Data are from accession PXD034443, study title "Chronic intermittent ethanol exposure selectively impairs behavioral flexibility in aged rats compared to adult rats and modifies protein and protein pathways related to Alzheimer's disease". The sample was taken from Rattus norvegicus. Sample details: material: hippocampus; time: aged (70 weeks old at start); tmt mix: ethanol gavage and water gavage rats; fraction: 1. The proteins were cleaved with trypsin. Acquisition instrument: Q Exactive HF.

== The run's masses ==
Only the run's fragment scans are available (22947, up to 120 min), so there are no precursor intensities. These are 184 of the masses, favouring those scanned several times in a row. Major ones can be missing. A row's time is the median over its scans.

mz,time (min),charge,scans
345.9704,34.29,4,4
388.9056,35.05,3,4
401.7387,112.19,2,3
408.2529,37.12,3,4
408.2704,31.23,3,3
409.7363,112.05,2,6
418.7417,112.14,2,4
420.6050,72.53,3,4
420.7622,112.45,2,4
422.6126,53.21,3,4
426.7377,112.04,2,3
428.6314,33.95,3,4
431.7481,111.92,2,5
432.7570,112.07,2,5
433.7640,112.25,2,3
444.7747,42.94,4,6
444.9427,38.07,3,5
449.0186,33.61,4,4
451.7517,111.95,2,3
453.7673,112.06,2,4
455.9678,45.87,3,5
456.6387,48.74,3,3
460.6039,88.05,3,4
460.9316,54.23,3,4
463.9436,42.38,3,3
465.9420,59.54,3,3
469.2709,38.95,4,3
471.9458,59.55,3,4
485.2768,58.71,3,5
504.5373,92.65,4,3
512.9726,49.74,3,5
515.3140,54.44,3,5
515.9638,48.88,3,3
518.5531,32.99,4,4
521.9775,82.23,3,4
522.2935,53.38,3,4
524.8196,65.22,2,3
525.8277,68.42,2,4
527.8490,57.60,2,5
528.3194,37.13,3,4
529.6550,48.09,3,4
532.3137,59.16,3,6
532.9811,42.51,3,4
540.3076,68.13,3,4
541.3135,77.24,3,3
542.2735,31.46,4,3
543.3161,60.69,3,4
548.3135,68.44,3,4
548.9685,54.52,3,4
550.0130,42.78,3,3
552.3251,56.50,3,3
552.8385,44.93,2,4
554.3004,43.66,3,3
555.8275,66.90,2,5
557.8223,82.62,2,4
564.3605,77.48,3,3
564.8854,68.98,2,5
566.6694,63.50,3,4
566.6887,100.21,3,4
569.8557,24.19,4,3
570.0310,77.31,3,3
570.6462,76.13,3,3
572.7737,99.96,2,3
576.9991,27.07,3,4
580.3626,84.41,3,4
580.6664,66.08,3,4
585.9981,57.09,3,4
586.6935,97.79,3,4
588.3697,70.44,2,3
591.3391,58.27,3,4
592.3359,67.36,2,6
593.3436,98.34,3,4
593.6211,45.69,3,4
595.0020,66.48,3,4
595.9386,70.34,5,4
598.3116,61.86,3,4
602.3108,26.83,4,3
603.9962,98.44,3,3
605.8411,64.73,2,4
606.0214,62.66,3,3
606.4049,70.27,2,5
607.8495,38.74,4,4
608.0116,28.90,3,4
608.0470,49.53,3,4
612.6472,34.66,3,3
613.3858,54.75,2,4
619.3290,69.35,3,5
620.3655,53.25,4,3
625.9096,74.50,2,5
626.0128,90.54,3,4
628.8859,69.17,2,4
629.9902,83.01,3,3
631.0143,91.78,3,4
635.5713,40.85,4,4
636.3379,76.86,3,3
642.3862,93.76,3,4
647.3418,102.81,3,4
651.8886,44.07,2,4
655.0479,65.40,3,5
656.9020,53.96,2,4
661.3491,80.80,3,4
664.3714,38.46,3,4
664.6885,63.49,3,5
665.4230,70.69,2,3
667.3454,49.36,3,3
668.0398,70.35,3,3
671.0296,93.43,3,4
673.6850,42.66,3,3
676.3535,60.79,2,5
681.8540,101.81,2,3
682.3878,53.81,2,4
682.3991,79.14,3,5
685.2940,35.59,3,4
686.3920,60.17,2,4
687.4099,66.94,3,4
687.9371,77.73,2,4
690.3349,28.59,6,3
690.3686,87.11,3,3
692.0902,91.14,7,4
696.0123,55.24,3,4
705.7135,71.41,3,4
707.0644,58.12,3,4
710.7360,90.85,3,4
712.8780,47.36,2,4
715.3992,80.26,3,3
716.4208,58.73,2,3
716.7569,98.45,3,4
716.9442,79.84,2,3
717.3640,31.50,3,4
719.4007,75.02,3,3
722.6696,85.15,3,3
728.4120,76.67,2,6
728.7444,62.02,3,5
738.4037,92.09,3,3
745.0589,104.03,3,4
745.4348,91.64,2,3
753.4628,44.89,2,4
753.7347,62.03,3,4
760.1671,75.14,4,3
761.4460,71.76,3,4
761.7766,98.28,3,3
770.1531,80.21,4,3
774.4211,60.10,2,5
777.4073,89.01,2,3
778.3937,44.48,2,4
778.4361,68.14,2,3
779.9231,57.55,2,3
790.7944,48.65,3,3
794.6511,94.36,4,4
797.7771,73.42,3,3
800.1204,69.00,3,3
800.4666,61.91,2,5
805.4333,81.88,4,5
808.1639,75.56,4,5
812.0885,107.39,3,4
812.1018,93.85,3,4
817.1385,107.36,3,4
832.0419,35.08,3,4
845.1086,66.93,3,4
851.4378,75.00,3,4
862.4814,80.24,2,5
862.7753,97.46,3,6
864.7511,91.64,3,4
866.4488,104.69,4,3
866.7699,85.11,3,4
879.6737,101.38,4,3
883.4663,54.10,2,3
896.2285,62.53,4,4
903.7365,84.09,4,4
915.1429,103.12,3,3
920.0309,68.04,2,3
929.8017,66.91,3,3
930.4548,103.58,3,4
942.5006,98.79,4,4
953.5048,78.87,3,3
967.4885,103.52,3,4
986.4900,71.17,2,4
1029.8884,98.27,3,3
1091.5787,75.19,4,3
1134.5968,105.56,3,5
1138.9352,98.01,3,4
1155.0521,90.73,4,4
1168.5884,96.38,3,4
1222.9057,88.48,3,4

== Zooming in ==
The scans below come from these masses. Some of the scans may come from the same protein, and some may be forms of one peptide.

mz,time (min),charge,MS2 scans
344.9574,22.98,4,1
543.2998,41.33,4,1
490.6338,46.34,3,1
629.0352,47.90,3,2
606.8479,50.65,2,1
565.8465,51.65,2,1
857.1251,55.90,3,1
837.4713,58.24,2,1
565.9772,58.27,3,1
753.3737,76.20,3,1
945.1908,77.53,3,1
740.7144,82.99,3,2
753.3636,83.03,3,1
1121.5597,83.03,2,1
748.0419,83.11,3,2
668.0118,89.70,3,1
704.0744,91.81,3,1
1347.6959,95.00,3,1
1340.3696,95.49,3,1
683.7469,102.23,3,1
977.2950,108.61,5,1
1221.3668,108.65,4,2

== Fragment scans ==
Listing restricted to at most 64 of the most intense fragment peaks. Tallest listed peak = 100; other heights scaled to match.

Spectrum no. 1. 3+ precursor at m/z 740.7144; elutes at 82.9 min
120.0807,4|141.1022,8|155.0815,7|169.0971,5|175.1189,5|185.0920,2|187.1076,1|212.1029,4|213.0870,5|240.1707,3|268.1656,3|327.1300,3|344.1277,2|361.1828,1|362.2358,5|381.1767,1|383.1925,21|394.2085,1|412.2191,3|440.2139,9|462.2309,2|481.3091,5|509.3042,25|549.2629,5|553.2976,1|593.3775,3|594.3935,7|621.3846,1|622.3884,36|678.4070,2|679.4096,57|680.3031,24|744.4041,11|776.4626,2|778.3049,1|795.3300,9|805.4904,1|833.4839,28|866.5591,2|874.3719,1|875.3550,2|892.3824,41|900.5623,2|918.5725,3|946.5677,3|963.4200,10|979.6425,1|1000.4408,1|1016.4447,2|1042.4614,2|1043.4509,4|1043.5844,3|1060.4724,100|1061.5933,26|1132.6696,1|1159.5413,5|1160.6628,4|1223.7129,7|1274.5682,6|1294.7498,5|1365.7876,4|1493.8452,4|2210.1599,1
Explained peaks: 175.1189 (y1 +R), 361.1828 (y3 +GE), 462.2309 (y4 +T), 549.2629 (y5 +S), 680.3031 (y6 +M), 795.3300 (y7 +D), 892.3824 (y8 +P), 963.4200 (y9 +A), 1060.4724 (y10 +P), 1159.5413 (y11 +V), 1274.5682 (y12 +D), 362.2358 (b1 +(tmtpro)-G), 509.3042 (b2 +F), 622.3884 (b3 +I), 679.4096 (b4 +G), 776.4626 (b5 +P), 833.4839 (b6 +G), 946.5677 (b7 +I), 1061.5933 (b8 +D), 1160.6628 (b9 +V), 778.3049 (y7-NH3), 874.3719 (y8-H2O), 875.3550 (y8-NH3), 1042.4614 (y10-H2O), 1043.4509 (y10-NH3), 1043.5844 (b8-H2O), 481.3091 (a2), 594.3935 (a3), 805.4904 (a6), 918.5725 (a7), 1132.6696 (a9), 141.1022 (internal PA-CO), 155.0815 (internal GP), 169.0971 (internal PA), 185.0920 (internal PD-CO), 212.1029 (internal GPG), 213.0870 (internal PD), 268.1656 (internal IGP), 344.1277 (internal PDM), 381.1767 (internal PAPD), 383.1925 (internal PGID), 120.0807 (imm F)
Possible peptides:
1. (tmtpro)-GFIGPGIDVPAPDMSTGER | almost certain

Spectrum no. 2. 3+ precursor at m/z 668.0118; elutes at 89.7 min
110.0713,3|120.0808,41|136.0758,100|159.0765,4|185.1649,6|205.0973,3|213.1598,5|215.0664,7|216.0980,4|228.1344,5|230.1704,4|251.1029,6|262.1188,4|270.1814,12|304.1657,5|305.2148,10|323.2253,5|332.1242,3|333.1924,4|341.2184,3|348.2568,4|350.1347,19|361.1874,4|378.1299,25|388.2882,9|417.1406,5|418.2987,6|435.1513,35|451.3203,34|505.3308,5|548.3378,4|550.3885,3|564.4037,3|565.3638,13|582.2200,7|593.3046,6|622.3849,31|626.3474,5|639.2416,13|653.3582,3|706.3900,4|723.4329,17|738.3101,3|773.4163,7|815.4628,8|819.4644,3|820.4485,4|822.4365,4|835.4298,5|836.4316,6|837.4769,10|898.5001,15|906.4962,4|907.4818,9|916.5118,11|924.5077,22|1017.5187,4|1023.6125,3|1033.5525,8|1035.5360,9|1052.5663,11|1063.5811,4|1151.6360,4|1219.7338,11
Explained peaks: 451.3203 (y1 +K(tmtpro)), 565.3638 (y2 +N), 622.3849 (y3 +G), 723.4329 (y4 +T), 837.4769 (y5 +N), 924.5077 (y6 +S), 1052.5663 (y7 +Q), 1151.6360 (y8 +V), 215.0664 (b2 +(ac)-GD), 378.1299 (b3 +Y), 435.1513 (b4 +G), 582.2200 (b5 +F), 639.2416 (b6 +G), 738.3101 (b7 +V), 548.3378 (y2-NH3), 819.4644 (y5-H2O), 820.4485 (y5-NH3), 906.4962 (y6-H2O), 907.4818 (y6-NH3), 1035.5360 (y7-NH3), 417.1406 (b4-H2O), 350.1347 (a3), 159.0765 (internal TG), 185.1649 (internal VL-CO), 205.0973 (internal GF), 213.1598 (internal VL), 216.0980 (internal QS), 228.1344 (internal VQ), 262.1188 (internal GFG), 270.1814 (internal GVL), 304.1657 (internal FGV), 341.2184 (internal LVQ), 361.1874 (internal GFGV), 120.0808 (imm F), 136.0758 (imm Y), 305.2148 (tag ion)
Possible peptides:
1. (ac)-GDYGFGVLVQSNTGNK(tmtpro) | almost certain

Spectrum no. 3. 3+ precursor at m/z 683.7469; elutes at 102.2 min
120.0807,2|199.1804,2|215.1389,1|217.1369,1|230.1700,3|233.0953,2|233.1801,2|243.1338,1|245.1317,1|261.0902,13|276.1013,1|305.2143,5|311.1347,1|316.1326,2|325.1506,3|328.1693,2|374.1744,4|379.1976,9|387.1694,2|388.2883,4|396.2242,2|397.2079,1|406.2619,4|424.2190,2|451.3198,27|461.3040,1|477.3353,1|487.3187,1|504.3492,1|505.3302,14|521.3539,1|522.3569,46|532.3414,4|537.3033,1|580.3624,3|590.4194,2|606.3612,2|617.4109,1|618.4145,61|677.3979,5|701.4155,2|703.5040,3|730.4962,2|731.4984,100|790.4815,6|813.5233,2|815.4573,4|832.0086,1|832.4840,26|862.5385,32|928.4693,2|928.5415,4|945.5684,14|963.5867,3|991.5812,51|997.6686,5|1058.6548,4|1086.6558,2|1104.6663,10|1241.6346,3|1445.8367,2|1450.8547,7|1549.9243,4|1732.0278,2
Explained peaks: 451.3198 (y1 +K(tmtpro)), 522.3569 (y2 +A), 832.4840 (y5 +NN(-nh3)V), 945.5684 (y6 +I), 1058.6548 (y7 +L), 406.2619 (b1 +(tmtpro)-T), 505.3302 (b2 +V), 618.4145 (b3 +L), 731.4984 (b4 +I), 862.5385 (b5 +M), 991.5812 (b6 +E), 1104.6663 (b7 +L), 504.3492 (y2-H2O), 701.4155 (y4-NH3), 815.4573 (y5-NH3), 928.5415 (y6-NH3), 487.3187 (b2-H2O), 1086.6558 (b7-H2O), 477.3353 (a2), 590.4194 (a3), 703.5040 (a4), 963.5867 (a6), 215.1389 (internal EL-CO), 217.1369 (internal IM-CO), 233.0953 (internal ME-CO), 243.1338 (internal EL), 245.1317 (internal IM), 261.0902 (internal ME), 311.1347 (internal NN(-nh3)V), 325.1506 (internal INN(-nh3)), 374.1744 (internal IME), 424.2190 (internal INN(-nh3)V), 305.2143 (tag ion)
Possible peptides:
1. (tmtpro)-TVLIMELINN(-nh3)VAK(tmtpro) | more likely than not

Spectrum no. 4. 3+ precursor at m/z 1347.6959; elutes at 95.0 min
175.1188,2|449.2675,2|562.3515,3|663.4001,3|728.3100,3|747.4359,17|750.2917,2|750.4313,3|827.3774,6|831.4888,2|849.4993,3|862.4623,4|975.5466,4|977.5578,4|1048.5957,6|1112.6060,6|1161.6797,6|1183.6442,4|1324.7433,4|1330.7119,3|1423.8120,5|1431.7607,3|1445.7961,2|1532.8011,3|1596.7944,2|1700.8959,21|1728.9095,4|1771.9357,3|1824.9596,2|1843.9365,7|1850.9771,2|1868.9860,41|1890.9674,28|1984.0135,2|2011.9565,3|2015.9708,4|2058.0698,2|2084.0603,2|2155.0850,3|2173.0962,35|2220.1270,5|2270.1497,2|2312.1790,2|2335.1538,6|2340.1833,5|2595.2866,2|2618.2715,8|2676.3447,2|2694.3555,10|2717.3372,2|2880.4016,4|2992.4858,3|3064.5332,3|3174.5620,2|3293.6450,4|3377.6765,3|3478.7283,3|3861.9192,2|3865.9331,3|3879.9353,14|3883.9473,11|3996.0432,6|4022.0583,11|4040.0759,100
Explained peaks: 175.1188 (y1 +R), 747.4359 (y7), 862.4623 (y8 +D), 975.5466 (y9 +L), 1112.6060 (y10 +H), 1183.6442 (y11 +A), 1330.7119 (y12 +F), 1431.7607 (y13 +T), 1532.8011 (y14 +T), 1700.8959 (y16 +PA), 1771.9357 (y17 +A), 1868.9860 (y18 +P), 1984.0135 (y19 +D), 2335.1538 (y22 +D(na)LT), 2618.2715 (y25 +PAD), 2717.3372 (y26 +V), 2880.4016 (y27 +Y), 3064.5332 (y29 +AI), 1596.7944 (y30++ +Q), 449.2675 (b2 +(tmtpro)-GS), 562.3515 (b3 +I), 663.4001 (b4 +T), 750.4313 (b5 +S), 849.4993 (b6 +V), 977.5578 (b7 +Q), 1048.5957 (b8 +A), 1161.6797 (b9 +I), 1324.7433 (b10 +Y), 1423.8120 (b11 +V), 1843.9365 (b15), 2058.0698 (b17 +LT), 2173.0962 (b18 +D), 2270.1497 (b19 +P), 1850.9771 (y18-H2O), 3174.5620 (y30-H2O), 831.4888 (b6-H2O), 2155.0850 (b18-H2O), 2694.3555 (b24-NH3)
Possible peptides:
1. (tmtpro)-GSITSVQAIYVPADDLTDPAPATTFAHLDATTVLSR and a sodium ion in place of a proton (+21.982 Da), position not fixed by the fragments | highly likely

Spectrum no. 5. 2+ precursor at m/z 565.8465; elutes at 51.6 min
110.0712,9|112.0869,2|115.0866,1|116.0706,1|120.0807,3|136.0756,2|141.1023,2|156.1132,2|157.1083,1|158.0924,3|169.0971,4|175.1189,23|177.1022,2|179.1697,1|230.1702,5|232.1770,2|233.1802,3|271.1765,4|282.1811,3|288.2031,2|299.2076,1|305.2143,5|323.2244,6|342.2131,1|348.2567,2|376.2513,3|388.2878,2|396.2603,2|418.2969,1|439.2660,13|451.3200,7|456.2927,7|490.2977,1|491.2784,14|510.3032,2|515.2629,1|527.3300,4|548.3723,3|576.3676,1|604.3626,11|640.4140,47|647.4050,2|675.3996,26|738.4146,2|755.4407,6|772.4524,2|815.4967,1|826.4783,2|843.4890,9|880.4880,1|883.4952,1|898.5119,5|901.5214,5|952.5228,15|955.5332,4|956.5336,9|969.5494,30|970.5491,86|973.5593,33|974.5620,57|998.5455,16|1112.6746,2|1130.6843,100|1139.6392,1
Explained peaks: 175.1189 (y1 +R), 288.2031 (y2 +L), 456.2927 (y4 +PA), 527.3300 (y5 +A), 640.4140 (y6 +L), 755.4407 (y7 +D), 376.2513 (b1 +(tmtpro)-A), 491.2784 (b2 +D), 604.3626 (b3 +L), 675.3996 (b4 +A), 772.4524 (b5 +P), 843.4890 (b6 +A), 157.1083 (y1-H2O), 158.0924 (y1-NH3), 271.1765 (y2-NH3), 342.2131 (y3-NH3), 439.2660 (y4-NH3), 510.3032 (y5-NH3), 738.4146 (y7-NH3), 348.2567 (a1), 576.3676 (a3), 647.4050 (a4), 815.4967 (a6), 1130.6843 (precursor), 282.1811 (internal LAP), 112.0869 (imm R-NH3), 305.2143 (tag ion)
Possible peptides:
1. (tmtpro)-ADLAPALR | almost certain

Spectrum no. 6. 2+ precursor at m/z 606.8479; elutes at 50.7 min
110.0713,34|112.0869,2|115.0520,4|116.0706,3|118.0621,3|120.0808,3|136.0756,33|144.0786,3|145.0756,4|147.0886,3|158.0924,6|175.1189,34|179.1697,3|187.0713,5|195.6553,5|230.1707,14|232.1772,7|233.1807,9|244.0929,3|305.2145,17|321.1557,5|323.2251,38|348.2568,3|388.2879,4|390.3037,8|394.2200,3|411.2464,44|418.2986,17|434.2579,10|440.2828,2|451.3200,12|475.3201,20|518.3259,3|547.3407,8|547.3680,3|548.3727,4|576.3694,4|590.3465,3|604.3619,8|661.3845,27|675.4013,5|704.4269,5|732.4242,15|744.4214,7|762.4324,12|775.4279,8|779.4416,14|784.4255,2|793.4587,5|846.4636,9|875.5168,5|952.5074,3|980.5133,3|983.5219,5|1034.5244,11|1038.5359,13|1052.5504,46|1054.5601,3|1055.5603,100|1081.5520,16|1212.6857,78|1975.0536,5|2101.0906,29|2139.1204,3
Explained peaks: 175.1189 (y1 +R), 779.4416 (y6), 434.2579 (b1 +(tmtpro)-E), 547.3407 (b2 +L), 675.4013 (b3 +Q), 762.4324 (b4 +S), 875.5168 (b5 +L), 158.0924 (y1-NH3), 321.1557 (y2-NH3), 744.4214 (b4-H2O), 1212.6857 (precursor), 112.0869 (imm R-NH3), 136.0756 (imm Y), 305.2145 (tag ion)
Possible peptides:
1. (tmtpro)-ELQSLYR | more likely than not
2. (tmtpro)-EGITGLYR | less likely
The evidence is split between these peptides.

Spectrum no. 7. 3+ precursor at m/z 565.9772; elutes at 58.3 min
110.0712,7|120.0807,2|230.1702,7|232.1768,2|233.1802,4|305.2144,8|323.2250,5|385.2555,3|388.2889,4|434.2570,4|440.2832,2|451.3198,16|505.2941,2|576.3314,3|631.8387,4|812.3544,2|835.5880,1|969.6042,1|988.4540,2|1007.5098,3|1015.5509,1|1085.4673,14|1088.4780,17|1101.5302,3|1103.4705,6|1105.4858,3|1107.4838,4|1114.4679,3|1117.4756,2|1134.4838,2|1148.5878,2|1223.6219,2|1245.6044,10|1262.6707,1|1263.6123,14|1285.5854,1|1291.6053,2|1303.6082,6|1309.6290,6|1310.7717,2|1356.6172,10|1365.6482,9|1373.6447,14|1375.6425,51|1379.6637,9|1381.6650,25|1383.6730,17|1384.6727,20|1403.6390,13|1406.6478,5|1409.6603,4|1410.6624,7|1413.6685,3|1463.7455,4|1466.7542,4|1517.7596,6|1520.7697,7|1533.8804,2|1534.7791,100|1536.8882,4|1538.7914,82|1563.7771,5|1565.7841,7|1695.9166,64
Explained peaks: no ion series assigned
Possible peptides: not identified

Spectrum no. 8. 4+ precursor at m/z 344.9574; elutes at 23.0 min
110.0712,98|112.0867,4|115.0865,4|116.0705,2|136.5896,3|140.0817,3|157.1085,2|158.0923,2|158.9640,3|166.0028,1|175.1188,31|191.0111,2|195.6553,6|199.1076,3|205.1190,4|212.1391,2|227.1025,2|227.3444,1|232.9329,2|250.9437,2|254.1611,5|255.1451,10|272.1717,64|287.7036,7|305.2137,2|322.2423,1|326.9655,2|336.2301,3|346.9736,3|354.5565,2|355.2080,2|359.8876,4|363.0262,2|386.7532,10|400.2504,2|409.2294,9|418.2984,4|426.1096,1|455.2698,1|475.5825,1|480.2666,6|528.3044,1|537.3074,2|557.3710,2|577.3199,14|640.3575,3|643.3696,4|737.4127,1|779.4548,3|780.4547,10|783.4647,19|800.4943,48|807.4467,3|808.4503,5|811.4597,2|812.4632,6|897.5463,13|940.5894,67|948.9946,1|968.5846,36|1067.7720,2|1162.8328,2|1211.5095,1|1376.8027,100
Explained peaks: 175.1188 (y1 +R), 272.1717 (y2 +P), 136.5896 (y2++), 409.2294 (y3 +H), 205.1190 (y3++), 480.2666 (y4 +A), 577.3199 (y5 +P), 418.2984 (b1 +(tmtpro)-I), 287.7036 (b2++ +R), 336.2301 (b3++ +P), 800.4943 (b4 +E), 897.5463 (b5 +P), 968.5846 (b6 +A), 157.1085 (y1-H2O), 158.0923 (y1-NH3), 254.1611 (y2-H2O), 255.1451 (y2-NH3), 557.3710 (b2-NH3), 783.4647 (b4-NH3), 940.5894 (a6), 1376.8027 (precursor), 199.1076 (internal PE-CO), 227.1025 (internal PE), 110.0712 (imm H), 112.0867 (imm R-NH3), 305.2137 (tag ion)
Possible peptides:
1. (tmtpro)-IRPEPAHPR | almost certain

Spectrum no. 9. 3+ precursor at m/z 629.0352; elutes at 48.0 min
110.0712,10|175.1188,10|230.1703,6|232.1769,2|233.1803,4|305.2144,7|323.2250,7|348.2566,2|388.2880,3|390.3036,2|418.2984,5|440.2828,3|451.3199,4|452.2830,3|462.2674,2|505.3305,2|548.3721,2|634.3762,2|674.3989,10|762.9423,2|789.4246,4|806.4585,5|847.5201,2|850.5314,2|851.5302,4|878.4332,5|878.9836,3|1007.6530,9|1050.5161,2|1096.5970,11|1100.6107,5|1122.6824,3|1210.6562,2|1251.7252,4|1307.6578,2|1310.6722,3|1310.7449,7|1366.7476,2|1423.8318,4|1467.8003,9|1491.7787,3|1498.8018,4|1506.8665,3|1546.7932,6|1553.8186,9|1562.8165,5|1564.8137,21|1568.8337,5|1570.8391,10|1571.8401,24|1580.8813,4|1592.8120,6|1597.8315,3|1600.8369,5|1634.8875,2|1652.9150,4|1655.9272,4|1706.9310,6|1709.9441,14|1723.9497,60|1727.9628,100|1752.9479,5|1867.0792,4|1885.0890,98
Explained peaks: 175.1188 (y1 +R), 462.2674 (y4 +TVS), 1007.6530 (y6 +K(tmtpro)L), 1122.6824 (y7 +D), 1251.7252 (y8 +E), 1467.8003 (y10 +SE), 418.2984 (b1 +(tmtpro)-L), 505.3305 (b2 +S), 634.3762 (b3 +E), 1310.7449 (b6 +EDK(tmtpro)), 1423.8318 (b7 +L), 762.9423 (b8++ +T), 1506.8665 (b8-H2O), 390.3036 (a1), 1885.0890 (precursor), 305.2144 (tag ion)
Possible peptides:
1. (tmtpro)-LSEEDK(tmtpro)LTVSR | highly likely

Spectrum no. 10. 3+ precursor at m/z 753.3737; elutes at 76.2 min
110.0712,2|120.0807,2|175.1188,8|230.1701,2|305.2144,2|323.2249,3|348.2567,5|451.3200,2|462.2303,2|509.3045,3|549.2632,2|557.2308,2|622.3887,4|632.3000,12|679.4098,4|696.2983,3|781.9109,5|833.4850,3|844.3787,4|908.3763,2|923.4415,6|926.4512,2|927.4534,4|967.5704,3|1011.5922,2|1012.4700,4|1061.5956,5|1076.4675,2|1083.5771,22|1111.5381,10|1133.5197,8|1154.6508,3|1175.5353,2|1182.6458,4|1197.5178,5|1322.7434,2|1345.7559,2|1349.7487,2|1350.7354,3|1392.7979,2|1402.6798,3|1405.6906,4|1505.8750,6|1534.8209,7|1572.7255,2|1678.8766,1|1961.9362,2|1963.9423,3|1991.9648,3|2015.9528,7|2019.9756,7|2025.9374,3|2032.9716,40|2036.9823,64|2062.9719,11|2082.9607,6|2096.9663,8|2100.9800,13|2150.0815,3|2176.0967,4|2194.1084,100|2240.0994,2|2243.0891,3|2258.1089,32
Explained peaks: 175.1188 (y1 +R), 462.2303 (y4 +TGE), 549.2632 (y5 +S), 696.2983 (y6 +M(ox)), 908.3763 (y8 +PD), 1076.4675 (y10 +PA), 1175.5353 (y11 +V), 509.3045 (b2 +(tmtpro)-GF), 622.3887 (b3 +I), 679.4098 (b4 +G), 833.4850 (b6 +PG), 1083.5771 (b8 +ID(na)), 1182.6458 (b9 +V), 1350.7354 (b11 +PA), 632.3000 (y6-CH4SO), 844.3787 (y8-CH4SO), 1012.4700 (y10-CH4SO), 1111.5381 (y11-CH4SO), 1572.7255 (y16-CH4SO), 1154.6508 (a9), 1322.7434 (a11), 2258.1089 (precursor), 120.0807 (imm F), 305.2144 (tag ion)
Possible peptides:
1. (tmtpro)-GFIGPGIDVPAPDM(ox)STGER, carrying a sodium ion in place of a proton (+21.982 Da) at an undetermined site | about even

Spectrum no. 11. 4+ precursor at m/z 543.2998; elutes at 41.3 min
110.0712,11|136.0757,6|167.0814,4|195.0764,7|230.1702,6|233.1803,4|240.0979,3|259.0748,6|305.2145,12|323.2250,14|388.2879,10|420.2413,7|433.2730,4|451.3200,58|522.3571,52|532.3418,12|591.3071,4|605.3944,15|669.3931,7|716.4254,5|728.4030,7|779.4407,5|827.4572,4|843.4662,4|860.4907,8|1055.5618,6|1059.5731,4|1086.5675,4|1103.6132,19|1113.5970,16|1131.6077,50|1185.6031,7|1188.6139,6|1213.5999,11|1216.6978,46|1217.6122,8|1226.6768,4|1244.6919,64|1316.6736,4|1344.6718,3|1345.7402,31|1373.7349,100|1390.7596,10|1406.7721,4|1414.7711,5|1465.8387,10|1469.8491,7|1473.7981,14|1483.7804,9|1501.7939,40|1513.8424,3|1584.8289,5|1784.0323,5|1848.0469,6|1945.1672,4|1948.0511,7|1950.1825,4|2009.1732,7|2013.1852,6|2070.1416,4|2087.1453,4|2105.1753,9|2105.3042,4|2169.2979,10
Explained peaks: 451.3200 (y1 +K(tmtpro)), 522.3571 (y2 +A), 669.3931 (y3 +M(ox)), 420.2413 (b1 +(tmtpro)-D), 591.3071 (b3 +NG), 860.4907 (b5 +IR), 1131.6077 (b8 +PSS), 1244.6919 (b9 +L), 1373.7349 (b10 +E), 1501.7939 (b11 +Q), 605.3944 (y3-CH4SO), 779.4407 (y4-H2O), 843.4662 (b5-NH3), 1113.5970 (b8-H2O), 1226.6768 (b9-H2O), 1483.7804 (b11-H2O), 1584.8289 (b12-CH4SO), 1103.6132 (a8), 1216.6978 (a9), 1345.7402 (a10), 1473.7981 (a11), 305.2145 (tag ion)
Possible peptides:
1. (tmtpro)-DNGIRPSSLEQM(ox)AK(tmtpro) | almost certain

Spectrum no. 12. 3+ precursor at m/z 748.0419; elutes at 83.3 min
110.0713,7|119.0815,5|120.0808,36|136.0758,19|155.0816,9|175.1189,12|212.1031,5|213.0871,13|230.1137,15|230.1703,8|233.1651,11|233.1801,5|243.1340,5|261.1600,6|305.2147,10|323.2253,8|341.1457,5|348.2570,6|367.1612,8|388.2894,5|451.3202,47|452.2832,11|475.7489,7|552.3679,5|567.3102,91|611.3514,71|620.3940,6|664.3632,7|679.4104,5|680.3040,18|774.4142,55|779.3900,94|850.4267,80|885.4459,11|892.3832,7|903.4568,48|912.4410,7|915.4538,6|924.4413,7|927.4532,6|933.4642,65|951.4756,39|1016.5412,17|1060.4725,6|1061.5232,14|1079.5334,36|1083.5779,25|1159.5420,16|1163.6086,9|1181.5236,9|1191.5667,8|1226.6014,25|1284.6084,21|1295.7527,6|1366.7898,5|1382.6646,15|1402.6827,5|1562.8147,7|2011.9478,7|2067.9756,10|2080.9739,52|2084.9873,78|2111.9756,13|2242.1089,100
Explained peaks: 175.1189 (y1 +R), 680.3040 (y6), 892.3832 (y8 +PD), 1060.4725 (y10 +PA), 1159.5420 (y11 +V), 679.4104 (b4), 1083.5779 (b8), 1562.8147 (b13), 2242.1089 (precursor), 120.0808 (imm F), 305.2147 (tag ion)
Possible peptides:
1. (tmtpro)-GFIGPGIDVPAPDMSTGER, carrying a sodium ion in place of a proton (+21.982 Da) at an undetermined site | about even

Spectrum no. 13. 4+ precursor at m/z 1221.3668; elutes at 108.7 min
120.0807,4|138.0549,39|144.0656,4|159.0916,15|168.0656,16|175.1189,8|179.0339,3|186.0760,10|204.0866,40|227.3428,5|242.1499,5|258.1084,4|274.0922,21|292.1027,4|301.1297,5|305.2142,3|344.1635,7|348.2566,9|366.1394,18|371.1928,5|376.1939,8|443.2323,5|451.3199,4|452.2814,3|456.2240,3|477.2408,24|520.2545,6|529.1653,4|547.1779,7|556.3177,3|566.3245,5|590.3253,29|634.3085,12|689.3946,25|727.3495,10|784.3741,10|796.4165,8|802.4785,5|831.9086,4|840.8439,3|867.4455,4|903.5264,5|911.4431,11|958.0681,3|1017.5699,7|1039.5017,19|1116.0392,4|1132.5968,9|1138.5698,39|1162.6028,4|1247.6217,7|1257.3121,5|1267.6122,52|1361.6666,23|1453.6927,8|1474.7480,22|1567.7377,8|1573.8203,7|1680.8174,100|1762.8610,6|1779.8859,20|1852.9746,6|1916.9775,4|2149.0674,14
Explained peaks: 175.1189 (y1 +R), 376.1939 (y3 +SN), 477.2408 (y4 +T), 590.3253 (y5 +I), 689.3946 (y6 +V), 802.4785 (y7 +I), 903.5264 (y8 +T), 1017.5699 (y9 +N), 1132.5968 (y10 +D), 1247.6217 (y11 +D), 1361.6666 (y12 +N), 1474.7480 (y13 +L), 1573.8203 (y14 +V), 1916.9775 (y17 +PVM(ox)), 452.2814 (b1 +(tmtpro)-F), 566.3245 (b2 +N), 796.4165 (b4 +TE), 911.4431 (b5 +D), 1039.5017 (b6 +Q), 1138.5698 (b7 +V), 1267.6122 (b8 +E), 1453.6927 (b9 +W), 1567.7377 (b10 +N), 1680.8174 (b11 +L), 1779.8859 (b12 +V), 1852.9746 (y17-CH4SO), 1762.8610 (b12-NH3), 242.1499 (internal LQ), 258.1084 (internal QE), 301.1297 (internal WN), 344.1635 (internal PVM(ox)), 371.1928 (internal LQE), 443.2323 (internal PVM(ox)V), 556.3177 (internal PVM(ox)VL), 120.0807 (imm F), 159.0916 (imm W), 305.2142 (tag ion)
Possible peptides:
1. (tmtpro)-FNTEDQVEWNLVLQEVAAFIEADPVM(ox)VLNDDNTIVITSNR | almost certain

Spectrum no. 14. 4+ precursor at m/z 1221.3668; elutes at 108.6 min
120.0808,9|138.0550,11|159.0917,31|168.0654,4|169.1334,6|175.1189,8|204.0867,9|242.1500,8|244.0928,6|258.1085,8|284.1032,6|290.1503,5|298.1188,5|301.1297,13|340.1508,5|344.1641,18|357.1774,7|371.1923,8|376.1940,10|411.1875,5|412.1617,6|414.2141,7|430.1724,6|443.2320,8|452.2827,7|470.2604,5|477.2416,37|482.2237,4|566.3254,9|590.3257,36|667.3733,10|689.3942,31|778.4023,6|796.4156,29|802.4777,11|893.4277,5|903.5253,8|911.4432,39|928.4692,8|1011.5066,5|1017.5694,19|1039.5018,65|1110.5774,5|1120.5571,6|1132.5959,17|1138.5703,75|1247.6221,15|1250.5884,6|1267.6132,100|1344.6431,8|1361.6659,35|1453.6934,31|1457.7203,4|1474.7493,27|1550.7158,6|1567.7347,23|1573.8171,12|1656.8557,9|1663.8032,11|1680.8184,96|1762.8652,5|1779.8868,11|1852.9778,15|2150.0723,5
Same precursor as scan 13 and at about the same time. Shared peaks include scan 13's y7, y8, y9, y10, y11, y12, y13 and y14.
Explained peaks: 175.1189 (y1 +R), 376.1940 (y3 +SN), 477.2416 (y4 +T), 590.3257 (y5 +I), 689.3942 (y6 +V), 802.4777 (y7 +I), 903.5253 (y8 +T), 1017.5694 (y9 +N), 1132.5959 (y10 +D), 1247.6221 (y11 +D), 1361.6659 (y12 +N), 1474.7493 (y13 +L), 1573.8171 (y14 +V), 452.2827 (b1 +(tmtpro)-F), 566.3254 (b2 +N), 667.3733 (b3 +T), 796.4156 (b4 +E), 911.4432 (b5 +D), 1039.5018 (b6 +Q), 1138.5703 (b7 +V), 1267.6132 (b8 +E), 1453.6934 (b9 +W), 1567.7347 (b10 +N), 1680.8184 (b11 +L), 1779.8868 (b12 +V), 2150.0723 (b15 +LQE), 1344.6431 (y12-NH3), 1457.7203 (y13-NH3), 1656.8557 (y15-CH4SO), 1852.9778 (y17-CH4SO), 778.4023 (b4-H2O), 893.4277 (b5-H2O), 1120.5571 (b7-H2O), 1250.5884 (b8-NH3), 1550.7158 (b10-NH3), 1663.8032 (b11-NH3), 1762.8652 (b12-NH3), 1011.5066 (a6), 1110.5774 (a7), 242.1500 (internal LQ), 244.0928 (internal DQ), 258.1085 (internal QE), 290.1503 (internal AAF), 301.1297 (internal WN), 344.1641 (internal PVM(ox)), 357.1774 (internal QVE), 371.1923 (internal LQE), 412.1617 (internal EWN-H2O), 414.2141 (internal WNL), 430.1724 (internal EWN), 443.2320 (internal PVM(ox)V), 470.2604 (internal VLQE), 120.0808 (imm F), 159.0917 (imm W)
Possible peptides:
1. (tmtpro)-FNTEDQVEWNLVLQEVAAFIEADPVM(ox)VLNDDNTIVITSNR | almost certain

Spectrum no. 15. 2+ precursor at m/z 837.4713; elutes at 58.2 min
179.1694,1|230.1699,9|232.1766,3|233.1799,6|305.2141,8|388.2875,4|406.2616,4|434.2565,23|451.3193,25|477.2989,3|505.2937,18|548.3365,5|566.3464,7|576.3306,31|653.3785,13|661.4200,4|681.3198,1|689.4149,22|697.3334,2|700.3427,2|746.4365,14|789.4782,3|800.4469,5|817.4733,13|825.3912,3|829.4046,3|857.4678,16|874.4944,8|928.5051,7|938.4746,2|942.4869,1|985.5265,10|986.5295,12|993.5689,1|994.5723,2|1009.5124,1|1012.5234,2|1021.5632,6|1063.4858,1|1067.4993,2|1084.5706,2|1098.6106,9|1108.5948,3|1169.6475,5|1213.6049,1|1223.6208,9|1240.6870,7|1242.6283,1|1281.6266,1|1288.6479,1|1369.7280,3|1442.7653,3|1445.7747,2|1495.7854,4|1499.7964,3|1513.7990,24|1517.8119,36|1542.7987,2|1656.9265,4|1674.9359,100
Explained peaks: 451.3193 (y1 +K(tmtpro)), 566.3464 (y2 +D), 653.3785 (y3 +S), 800.4469 (y4 +F), 857.4678 (y5 +G), 928.5051 (y6 +A), 985.5265 (y7 +G), 1098.6106 (y8 +L), 1169.6475 (y9 +A), 1240.6870 (y10 +A), 434.2565 (b1 +(tmtpro)-E), 505.2937 (b2 +A), 576.3306 (b3 +A), 689.4149 (b4 +L), 746.4365 (b5 +G), 817.4733 (b6 +A), 874.4944 (b7 +G), 1021.5632 (b8 +F), 1108.5948 (b9 +S), 1223.6208 (b10 +D), 406.2616 (a1), 477.2989 (a2), 548.3365 (a3), 661.4200 (a4), 789.4782 (a6), 993.5689 (a8), 305.2141 (tag ion)
Possible peptides:
1. (tmtpro)-EAALGAGFSDK(tmtpro) | almost certain

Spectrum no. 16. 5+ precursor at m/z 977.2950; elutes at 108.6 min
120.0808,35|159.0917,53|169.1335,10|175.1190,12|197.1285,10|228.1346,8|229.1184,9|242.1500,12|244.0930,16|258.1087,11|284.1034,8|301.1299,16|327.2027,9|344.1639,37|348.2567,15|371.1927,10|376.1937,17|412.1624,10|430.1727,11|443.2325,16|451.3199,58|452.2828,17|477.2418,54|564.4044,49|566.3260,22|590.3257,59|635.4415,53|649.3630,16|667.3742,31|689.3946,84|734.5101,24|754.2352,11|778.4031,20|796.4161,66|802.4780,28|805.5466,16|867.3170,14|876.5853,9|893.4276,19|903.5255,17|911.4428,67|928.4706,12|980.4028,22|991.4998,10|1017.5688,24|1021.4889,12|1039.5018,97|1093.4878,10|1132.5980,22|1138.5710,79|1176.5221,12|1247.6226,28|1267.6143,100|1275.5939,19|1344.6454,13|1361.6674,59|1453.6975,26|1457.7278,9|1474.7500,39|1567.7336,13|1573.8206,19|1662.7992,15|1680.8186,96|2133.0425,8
The same neutral mass as scan 13, at another charge and at about the same time. Recurring here: that scan's y7, y8, y9, y10, y11, y12, y13 and y14.
Explained peaks: 175.1190 (y1 +R), 376.1937 (y3 +SN), 477.2418 (y4 +T), 590.3257 (y5 +I), 689.3946 (y6 +V), 802.4780 (y7 +I), 903.5255 (y8 +T), 1017.5688 (y9 +N), 1132.5980 (y10 +D), 1247.6226 (y11 +D), 1361.6674 (y12 +N), 1474.7500 (y13 +L), 1573.8206 (y14 +V), 452.2828 (b1 +(tmtpro)-F), 566.3260 (b2 +N), 667.3742 (b3 +T), 796.4161 (b4 +E), 911.4428 (b5 +D), 1039.5018 (b6 +Q), 1138.5710 (b7 +V), 1267.6143 (b8 +E), 1453.6975 (b9 +W), 1567.7336 (b10 +N), 1680.8186 (b11 +L), 1344.6454 (y12-NH3), 1457.7278 (y13-NH3), 649.3630 (b3-H2O), 778.4031 (b4-H2O), 893.4276 (b5-H2O), 1021.4889 (b6-H2O), 1662.7992 (b11-H2O), 2133.0425 (b15-NH3), 169.1335 (internal PV-CO), 197.1285 (internal PV), 228.1346 (internal QV), 229.1184 (internal VE), 242.1500 (internal LQ), 244.0930 (internal DQ), 258.1087 (internal QE), 301.1299 (internal WN), 327.2027 (internal NLV), 344.1639 (internal PVM(ox)), 371.1927 (internal LQE), 412.1624 (internal EWN-H2O), 430.1727 (internal EWN), 443.2325 (internal PVM(ox)V), 120.0808 (imm F), 159.0917 (imm W)
Possible peptides:
1. (tmtpro)-FNTEDQVEWNLVLQEVAAFIEADPVM(ox)VLNDDNTIVITSNR | almost certain

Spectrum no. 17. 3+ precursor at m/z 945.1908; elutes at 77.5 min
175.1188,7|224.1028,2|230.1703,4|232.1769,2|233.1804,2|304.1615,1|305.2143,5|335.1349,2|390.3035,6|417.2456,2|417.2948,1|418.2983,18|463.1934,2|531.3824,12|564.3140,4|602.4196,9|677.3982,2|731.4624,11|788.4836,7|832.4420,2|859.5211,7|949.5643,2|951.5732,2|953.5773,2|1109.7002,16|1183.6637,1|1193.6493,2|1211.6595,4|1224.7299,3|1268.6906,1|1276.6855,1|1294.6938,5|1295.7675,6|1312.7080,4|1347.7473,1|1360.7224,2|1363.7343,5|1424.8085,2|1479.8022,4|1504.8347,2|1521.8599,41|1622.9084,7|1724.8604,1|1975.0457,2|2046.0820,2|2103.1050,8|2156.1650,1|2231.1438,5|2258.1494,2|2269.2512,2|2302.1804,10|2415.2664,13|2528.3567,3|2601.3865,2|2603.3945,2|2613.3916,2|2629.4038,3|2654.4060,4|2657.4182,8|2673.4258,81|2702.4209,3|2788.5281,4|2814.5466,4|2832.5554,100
Explained peaks: 175.1188 (y1 +R), 304.1615 (y2 +E), 417.2456 (y3 +L), 564.3140 (y4 +F), 677.3982 (y5 +I), 1109.7002 (y6 +K(tmtpro)), 1224.7299 (y7 +D), 1295.7675 (y8 +A), 1424.8085 (y9 +E), 1521.8599 (y10 +P), 1622.9084 (y11 +T), 1975.0457 (y15), 2046.0820 (y16 +A), 2103.1050 (y17 +G), 418.2983 (b1 +(tmtpro)-I), 531.3824 (b2 +I), 602.4196 (b3 +A), 731.4624 (b4 +E), 788.4836 (b5 +G), 859.5211 (b6 +A), 1211.6595 (b10), 1312.7080 (b11 +T), 1724.8604 (b15), 1504.8347 (y10-NH3), 1193.6493 (b10-H2O), 1294.6938 (b11-H2O), 390.3035 (a1), 1183.6637 (a10), 305.2143 (tag ion)
Possible peptides:
1. (tmtpro)-IIAEGAN(-nh3)GPTTPEADK(tmtpro)IFLER | more likely than not

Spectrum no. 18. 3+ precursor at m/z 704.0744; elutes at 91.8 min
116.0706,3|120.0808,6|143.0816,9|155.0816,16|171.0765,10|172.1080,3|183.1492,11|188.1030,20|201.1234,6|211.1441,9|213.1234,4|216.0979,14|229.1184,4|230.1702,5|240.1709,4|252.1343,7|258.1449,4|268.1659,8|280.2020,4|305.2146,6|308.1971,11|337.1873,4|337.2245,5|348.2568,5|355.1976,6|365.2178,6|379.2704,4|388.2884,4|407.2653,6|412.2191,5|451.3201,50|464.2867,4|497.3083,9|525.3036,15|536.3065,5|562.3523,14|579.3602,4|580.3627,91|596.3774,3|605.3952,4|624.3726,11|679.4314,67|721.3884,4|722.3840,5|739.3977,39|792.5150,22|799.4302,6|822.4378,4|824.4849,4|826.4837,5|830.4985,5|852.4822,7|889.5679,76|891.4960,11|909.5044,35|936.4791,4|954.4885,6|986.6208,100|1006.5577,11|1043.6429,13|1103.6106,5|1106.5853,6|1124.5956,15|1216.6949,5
Explained peaks: 451.3201 (y1 +K(tmtpro)), 580.3627 (y2 +E), 679.4314 (y3 +V), 792.5150 (y4 +L), 889.5679 (y5 +P), 986.6208 (y6 +P), 1043.6429 (y7 +G), 216.0979 (b2 +NT), 954.4885 (b10), 1124.5956 (b12 +LG), 562.3523 (y2-H2O), 722.3840 (b8-H2O), 822.4378 (b9-NH3), 936.4791 (b10-H2O), 1106.5853 (b12-H2O), 188.1030 (a2), 155.0816 (internal PG), 183.1492 (internal PL-CO), 201.1234 (internal LS), 211.1441 (internal PL), 229.1184 (internal DL), 252.1343 (internal GPP), 258.1449 (internal GLS), 268.1659 (internal PGL), 308.1971 (internal PPL), 355.1976 (internal PGLS), 365.2178 (internal LGPP), 407.2653 (internal PPLV), 412.2191 (internal PGLSG), 525.3036 (internal PGLSGL), 536.3065 (internal PPLVE), 305.2146 (tag ion)
Possible peptides:
1. NTPGLSGLVDLGPPLVEK(tmtpro) | almost certain

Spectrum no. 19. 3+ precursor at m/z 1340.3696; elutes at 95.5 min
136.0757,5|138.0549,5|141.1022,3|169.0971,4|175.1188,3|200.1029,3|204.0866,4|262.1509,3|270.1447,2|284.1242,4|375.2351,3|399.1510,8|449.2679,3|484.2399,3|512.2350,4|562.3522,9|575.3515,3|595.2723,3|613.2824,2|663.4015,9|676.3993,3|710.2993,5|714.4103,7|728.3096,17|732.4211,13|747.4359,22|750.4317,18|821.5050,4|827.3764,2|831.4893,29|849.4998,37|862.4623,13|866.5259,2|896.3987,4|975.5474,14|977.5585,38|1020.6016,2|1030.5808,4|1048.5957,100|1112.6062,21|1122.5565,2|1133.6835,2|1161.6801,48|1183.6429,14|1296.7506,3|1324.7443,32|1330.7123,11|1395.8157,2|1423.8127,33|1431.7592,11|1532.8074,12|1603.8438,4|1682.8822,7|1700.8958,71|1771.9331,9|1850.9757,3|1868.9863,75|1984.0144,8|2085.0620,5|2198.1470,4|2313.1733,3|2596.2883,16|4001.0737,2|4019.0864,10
Relative to scan 4, the neutral mass is about 21.98 Da lighter. The peaks in common include scan 4's y11, y12, y13, y14, y16, y17, y18 and y19. Shifted by that mass: scan 4's y22 to 2313.1733, y25 to 2596.2883.
Explained peaks: 175.1188 (y1 +R), 262.1509 (y2 +S), 375.2351 (y3 +L), 575.3515 (y5 +TV), 676.3993 (y6 +T), 747.4359 (y7 +A), 862.4623 (y8 +D), 975.5474 (y9 +L), 1112.6062 (y10 +H), 1183.6429 (y11 +A), 1330.7123 (y12 +F), 1431.7592 (y13 +T), 1532.8074 (y14 +T), 1603.8438 (y15 +A), 1700.8958 (y16 +P), 1771.9331 (y17 +A), 1868.9863 (y18 +P), 1984.0144 (y19 +D), 2085.0620 (y20 +T), 2198.1470 (y21 +L), 2313.1733 (y22 +D), 2596.2883 (y25 +PAD), 449.2679 (b2 +(tmtpro)-GS), 562.3522 (b3 +I), 663.4015 (b4 +T), 750.4317 (b5 +S), 849.4998 (b6 +V), 977.5585 (b7 +Q), 1048.5957 (b8 +A), 1161.6801 (b9 +I), 1324.7443 (b10 +Y), 1423.8127 (b11 +V), 1682.8822 (y16-H2O), 1850.9757 (y18-H2O), 732.4211 (b5-H2O), 831.4893 (b6-H2O), 1030.5808 (b8-H2O), 821.5050 (a6), 1020.6016 (a8), 1133.6835 (a9), 1296.7506 (a10), 1395.8157 (a11), 4019.0864 (precursor), 141.1022 (internal PA-CO), 169.0971 (internal PA), 200.1029 (internal QA), 270.1447 (internal PAT), 284.1242 (internal PAD), 399.1510 (internal PADD), 512.2350 (internal PADDL), 613.2824 (internal PADDLT), 136.0757 (imm Y)
Possible peptides:
1. (tmtpro)-GSITSVQAIYVPADDLTDPAPATTFAHLDATTVLSR | almost certain

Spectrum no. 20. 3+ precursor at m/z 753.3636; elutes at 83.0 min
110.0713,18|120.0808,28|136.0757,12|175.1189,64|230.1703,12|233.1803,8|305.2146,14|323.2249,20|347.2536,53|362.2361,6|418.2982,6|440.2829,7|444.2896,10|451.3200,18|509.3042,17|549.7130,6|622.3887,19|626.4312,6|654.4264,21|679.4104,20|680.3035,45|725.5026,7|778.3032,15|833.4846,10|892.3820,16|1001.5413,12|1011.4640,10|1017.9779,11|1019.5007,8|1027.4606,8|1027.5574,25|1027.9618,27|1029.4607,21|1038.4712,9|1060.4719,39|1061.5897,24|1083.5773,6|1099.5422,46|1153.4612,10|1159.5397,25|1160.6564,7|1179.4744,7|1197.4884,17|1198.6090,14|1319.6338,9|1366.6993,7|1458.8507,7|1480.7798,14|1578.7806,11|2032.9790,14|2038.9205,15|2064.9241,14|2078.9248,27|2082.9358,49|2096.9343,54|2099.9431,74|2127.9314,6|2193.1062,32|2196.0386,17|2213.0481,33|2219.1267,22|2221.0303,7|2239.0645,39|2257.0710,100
Relative to scan 1, this peptide measures about 37.95 Da heavier. The peaks in common include that scan's b3, b4, b6, y1, y6, y8, y10 and y11. Shifted by that mass: scan 1's b8 to 1099.5422, b9 to 1198.6090.
Explained peaks: 175.1189 (y1 +R), 680.3035 (y6), 892.3820 (y8 +PD), 1060.4719 (y10 +PA), 1159.5397 (y11 +V), 362.2361 (b1 +(tmtpro)-G), 509.3042 (b2 +F), 622.3887 (b3 +I), 679.4104 (b4 +G), 833.4846 (b6 +PG), 1099.5422 (b8 +ID(ca)), 1198.6090 (b9 +V), 1366.6993 (b11 +PA), 1578.7806 (b13 +PD), 778.3032 (y7-NH3), 120.0808 (imm F), 305.2146 (tag ion)
Possible peptides:
1. (tmtpro)-GFIGPGIDVPAPDMSTGER and a calcium ion in place of two protons (+37.947 Da), position not fixed by the fragments | highly likely

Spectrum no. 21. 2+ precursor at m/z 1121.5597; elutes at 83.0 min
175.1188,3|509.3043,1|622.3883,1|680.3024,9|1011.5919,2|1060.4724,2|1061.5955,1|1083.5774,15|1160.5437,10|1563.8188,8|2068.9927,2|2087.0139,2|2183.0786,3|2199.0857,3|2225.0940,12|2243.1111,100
Explained peaks: 175.1188 (y1 +R), 680.3024 (y6), 1060.4724 (y10), 509.3043 (b2 +(tmtpro)-GF), 622.3883 (b3 +I), 1083.5774 (b8)
Possible peptides:
1. (tmtpro)-GFIGPGIDVPAPDMSTGER + a sodium ion in place of a proton (+21.982 Da) (site open) | about even

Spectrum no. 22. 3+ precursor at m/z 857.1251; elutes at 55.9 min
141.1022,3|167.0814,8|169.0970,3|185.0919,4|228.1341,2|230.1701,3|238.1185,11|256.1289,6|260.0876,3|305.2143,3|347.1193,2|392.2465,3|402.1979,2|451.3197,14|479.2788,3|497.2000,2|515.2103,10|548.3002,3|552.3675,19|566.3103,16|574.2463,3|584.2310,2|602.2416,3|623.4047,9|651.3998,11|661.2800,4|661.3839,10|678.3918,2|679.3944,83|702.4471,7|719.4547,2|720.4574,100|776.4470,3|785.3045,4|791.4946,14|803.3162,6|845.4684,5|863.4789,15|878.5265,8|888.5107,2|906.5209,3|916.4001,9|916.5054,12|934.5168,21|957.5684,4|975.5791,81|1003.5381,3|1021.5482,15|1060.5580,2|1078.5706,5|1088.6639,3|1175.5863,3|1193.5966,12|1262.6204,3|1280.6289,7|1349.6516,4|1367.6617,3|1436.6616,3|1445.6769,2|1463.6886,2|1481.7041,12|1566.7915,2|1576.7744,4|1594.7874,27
Explained peaks: 451.3197 (y1 +K(tmtpro)), 552.3675 (y2 +T), 623.4047 (y3 +A), 720.4574 (y4 +P), 791.4946 (y5 +A), 878.5265 (y6 +S), 975.5791 (y7 +P), 1088.6639 (y8 +L), 392.2465 (b1 +(tmtpro)-S), 479.2788 (b2 +S), 566.3103 (b3 +S), 679.3944 (b4 +L), 776.4470 (b5 +P), 863.4789 (b6 +S), 934.5168 (b7 +A), 1021.5482 (b8 +S), 1078.5706 (b9 +G), 1193.5966 (b10 +D), 1280.6289 (b11 +S), 1367.6617 (b12 +S), 1481.7041 (b13 +N), 1594.7874 (b14 +L), 702.4471 (y4-H2O), 957.5684 (y7-H2O), 548.3002 (b3-H2O), 661.3839 (b4-H2O), 845.4684 (b6-H2O), 916.5054 (b7-H2O), 1003.5381 (b8-H2O), 1060.5580 (b9-H2O), 1175.5863 (b10-H2O), 1262.6204 (b11-H2O), 1349.6516 (b12-H2O), 1463.6886 (b13-H2O), 1576.7744 (b14-H2O), 651.3998 (a4), 906.5209 (a7), 1566.7915 (a14), 141.1022 (internal AP-CO), 167.0814 (internal PS-H2O), 169.0970 (internal AP), 185.0919 (internal PS), 228.1341 (internal NL), 238.1185 (internal PSA-H2O), 256.1289 (internal PSA), 260.0876 (internal SGD), 347.1193 (internal SGDS), 402.1979 (internal SSNL), 515.2103 (internal PSASGD), 305.2143 (tag ion)
Possible peptides:
1. (tmtpro)-SSSLPSASGDSSNLPSAPATK(tmtpro) | almost certain

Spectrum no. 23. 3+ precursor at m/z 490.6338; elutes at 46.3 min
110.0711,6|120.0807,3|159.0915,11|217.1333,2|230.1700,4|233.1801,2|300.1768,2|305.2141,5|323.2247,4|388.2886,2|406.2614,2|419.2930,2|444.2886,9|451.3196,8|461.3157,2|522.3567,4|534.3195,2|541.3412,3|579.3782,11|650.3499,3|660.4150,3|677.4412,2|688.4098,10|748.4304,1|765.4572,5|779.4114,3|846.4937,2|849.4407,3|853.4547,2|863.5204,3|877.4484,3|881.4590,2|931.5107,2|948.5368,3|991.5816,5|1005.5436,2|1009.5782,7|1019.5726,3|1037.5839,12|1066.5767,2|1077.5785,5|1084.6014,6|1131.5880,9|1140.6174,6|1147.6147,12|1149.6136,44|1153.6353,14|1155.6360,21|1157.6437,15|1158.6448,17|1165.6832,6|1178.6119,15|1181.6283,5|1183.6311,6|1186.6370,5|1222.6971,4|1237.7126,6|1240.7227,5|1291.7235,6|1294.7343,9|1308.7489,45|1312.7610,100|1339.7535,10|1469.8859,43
Explained peaks: 451.3196 (y1 +K(tmtpro)), 522.3567 (y2 +A), 579.3782 (y3 +G), 765.4572 (y4 +W), 1009.5782 (y6 +PF), 461.3157 (b1 +(tmtpro)-R), 948.5368 (b5), 1019.5726 (b6 +A), 748.4304 (y4-NH3), 541.3412 (b2-NH3), 688.4098 (b3-NH3), 931.5107 (b5-NH3), 677.4412 (a3), 991.5816 (a6), 1469.8859 (precursor), 120.0807 (imm F), 159.0915 (imm W), 305.2141 (tag ion)
Possible peptides:
1. (tmtpro)-RPFWGAK(tmtpro) | highly likely

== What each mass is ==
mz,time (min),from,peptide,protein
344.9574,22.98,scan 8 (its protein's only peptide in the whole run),(tmtpro)-IRPEPAHPR,Cadm3 (rests on one peptide)
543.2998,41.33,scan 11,(tmtpro)-DNGIRPSSLEQM(ox)AK(tmtpro),Hadhb
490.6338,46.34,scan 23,(tmtpro)-RPFWGAK(tmtpro),Gdpd2
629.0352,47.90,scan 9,(tmtpro)-LSEEDK(tmtpro)LTVSR,Atp5f1b
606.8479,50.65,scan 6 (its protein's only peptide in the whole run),(tmtpro)-ELQSLYR (uncertain),"Kcnip3, if the peptide is right (rests on one peptide)"
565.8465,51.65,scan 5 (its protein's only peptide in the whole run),(tmtpro)-ADLAPALR,Spata2L (rests on one peptide)
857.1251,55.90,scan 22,(tmtpro)-SSSLPSASGDSSNLPSAPATK(tmtpro),Etl4
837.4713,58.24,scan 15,(tmtpro)-EAALGAGFSDK(tmtpro),Hadhb
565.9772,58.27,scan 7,unknown,-
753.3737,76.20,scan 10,"(tmtpro)-GFIGPGIDVPAPDM(ox)STGER plus a sodium ion in place of a proton (+21.982 Da), site not determined (only a guess)","Glud1, if the peptide is right"
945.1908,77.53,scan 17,(tmtpro)-IIAEGAN(-nh3)GPTTPEADK(tmtpro)IFLER (uncertain),"Glud1, if the peptide is right"
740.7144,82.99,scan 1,(tmtpro)-GFIGPGIDVPAPDMSTGER,Glud1
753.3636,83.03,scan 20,"(tmtpro)-GFIGPGIDVPAPDMSTGER plus a calcium ion in place of two protons (+37.947 Da), site not determined",Glud1
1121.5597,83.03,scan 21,"(tmtpro)-GFIGPGIDVPAPDMSTGER, carrying a sodium ion in place of a proton (+21.982 Da) at an undetermined site (only a guess)","Glud1, if the peptide is right"
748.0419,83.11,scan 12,(tmtpro)-GFIGPGIDVPAPDMSTGER with a sodium ion in place of a proton (+21.982 Da) (unlocalised) (only a guess),"Glud1, if the peptide is right"
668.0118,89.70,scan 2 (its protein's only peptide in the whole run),(ac)-GDYGFGVLVQSNTGNK(tmtpro),Cpeb4 (rests on one peptide)
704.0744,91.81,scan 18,NTPGLSGLVDLGPPLVEK(tmtpro),Etl4
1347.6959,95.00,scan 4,"(tmtpro)-GSITSVQAIYVPADDLTDPAPATTFAHLDATTVLSR plus a sodium ion in place of a proton (+21.982 Da), site not determined",Atp5f1b
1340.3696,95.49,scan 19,(tmtpro)-GSITSVQAIYVPADDLTDPAPATTFAHLDATTVLSR,Atp5f1b
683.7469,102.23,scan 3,(tmtpro)-TVLIMELINN(-nh3)VAK(tmtpro) (uncertain),"Atp5f1b, if the peptide is right"
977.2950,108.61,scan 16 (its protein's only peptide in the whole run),(tmtpro)-FNTEDQVEWNLVLQEVAAFIEADPVM(ox)VLNDDNTIVITSNR,Scai (rests on one peptide)
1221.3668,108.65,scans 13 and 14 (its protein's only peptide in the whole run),(tmtpro)-FNTEDQVEWNLVLQEVAAFIEADPVM(ox)VLNDDNTIVITSNR,Scai (rests on one peptide)

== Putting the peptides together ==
- Scans 4, 9 and 19: 2 peptides of ATP synthase F(1) complex catalytic subunit beta, mitochondrial (Atp5f1b, P10719). These scans cover residues 352-387 and 446-456 of its 529 residues. Scan 3 may belong here too.
- Scans 11 and 15: 2 peptides of Trifunctional enzyme subunit beta, mitochondrial (Hadhb, Q60587). These scans cover residues 119-129 and 279-292 of its 475 residues.
- Scans 18 and 22: 2 peptides of Enhancer trap locus 4 (Etl4, A0A8I6GEH8). These scans cover residues 578-595 and 1861-1881 of its 1992 residues.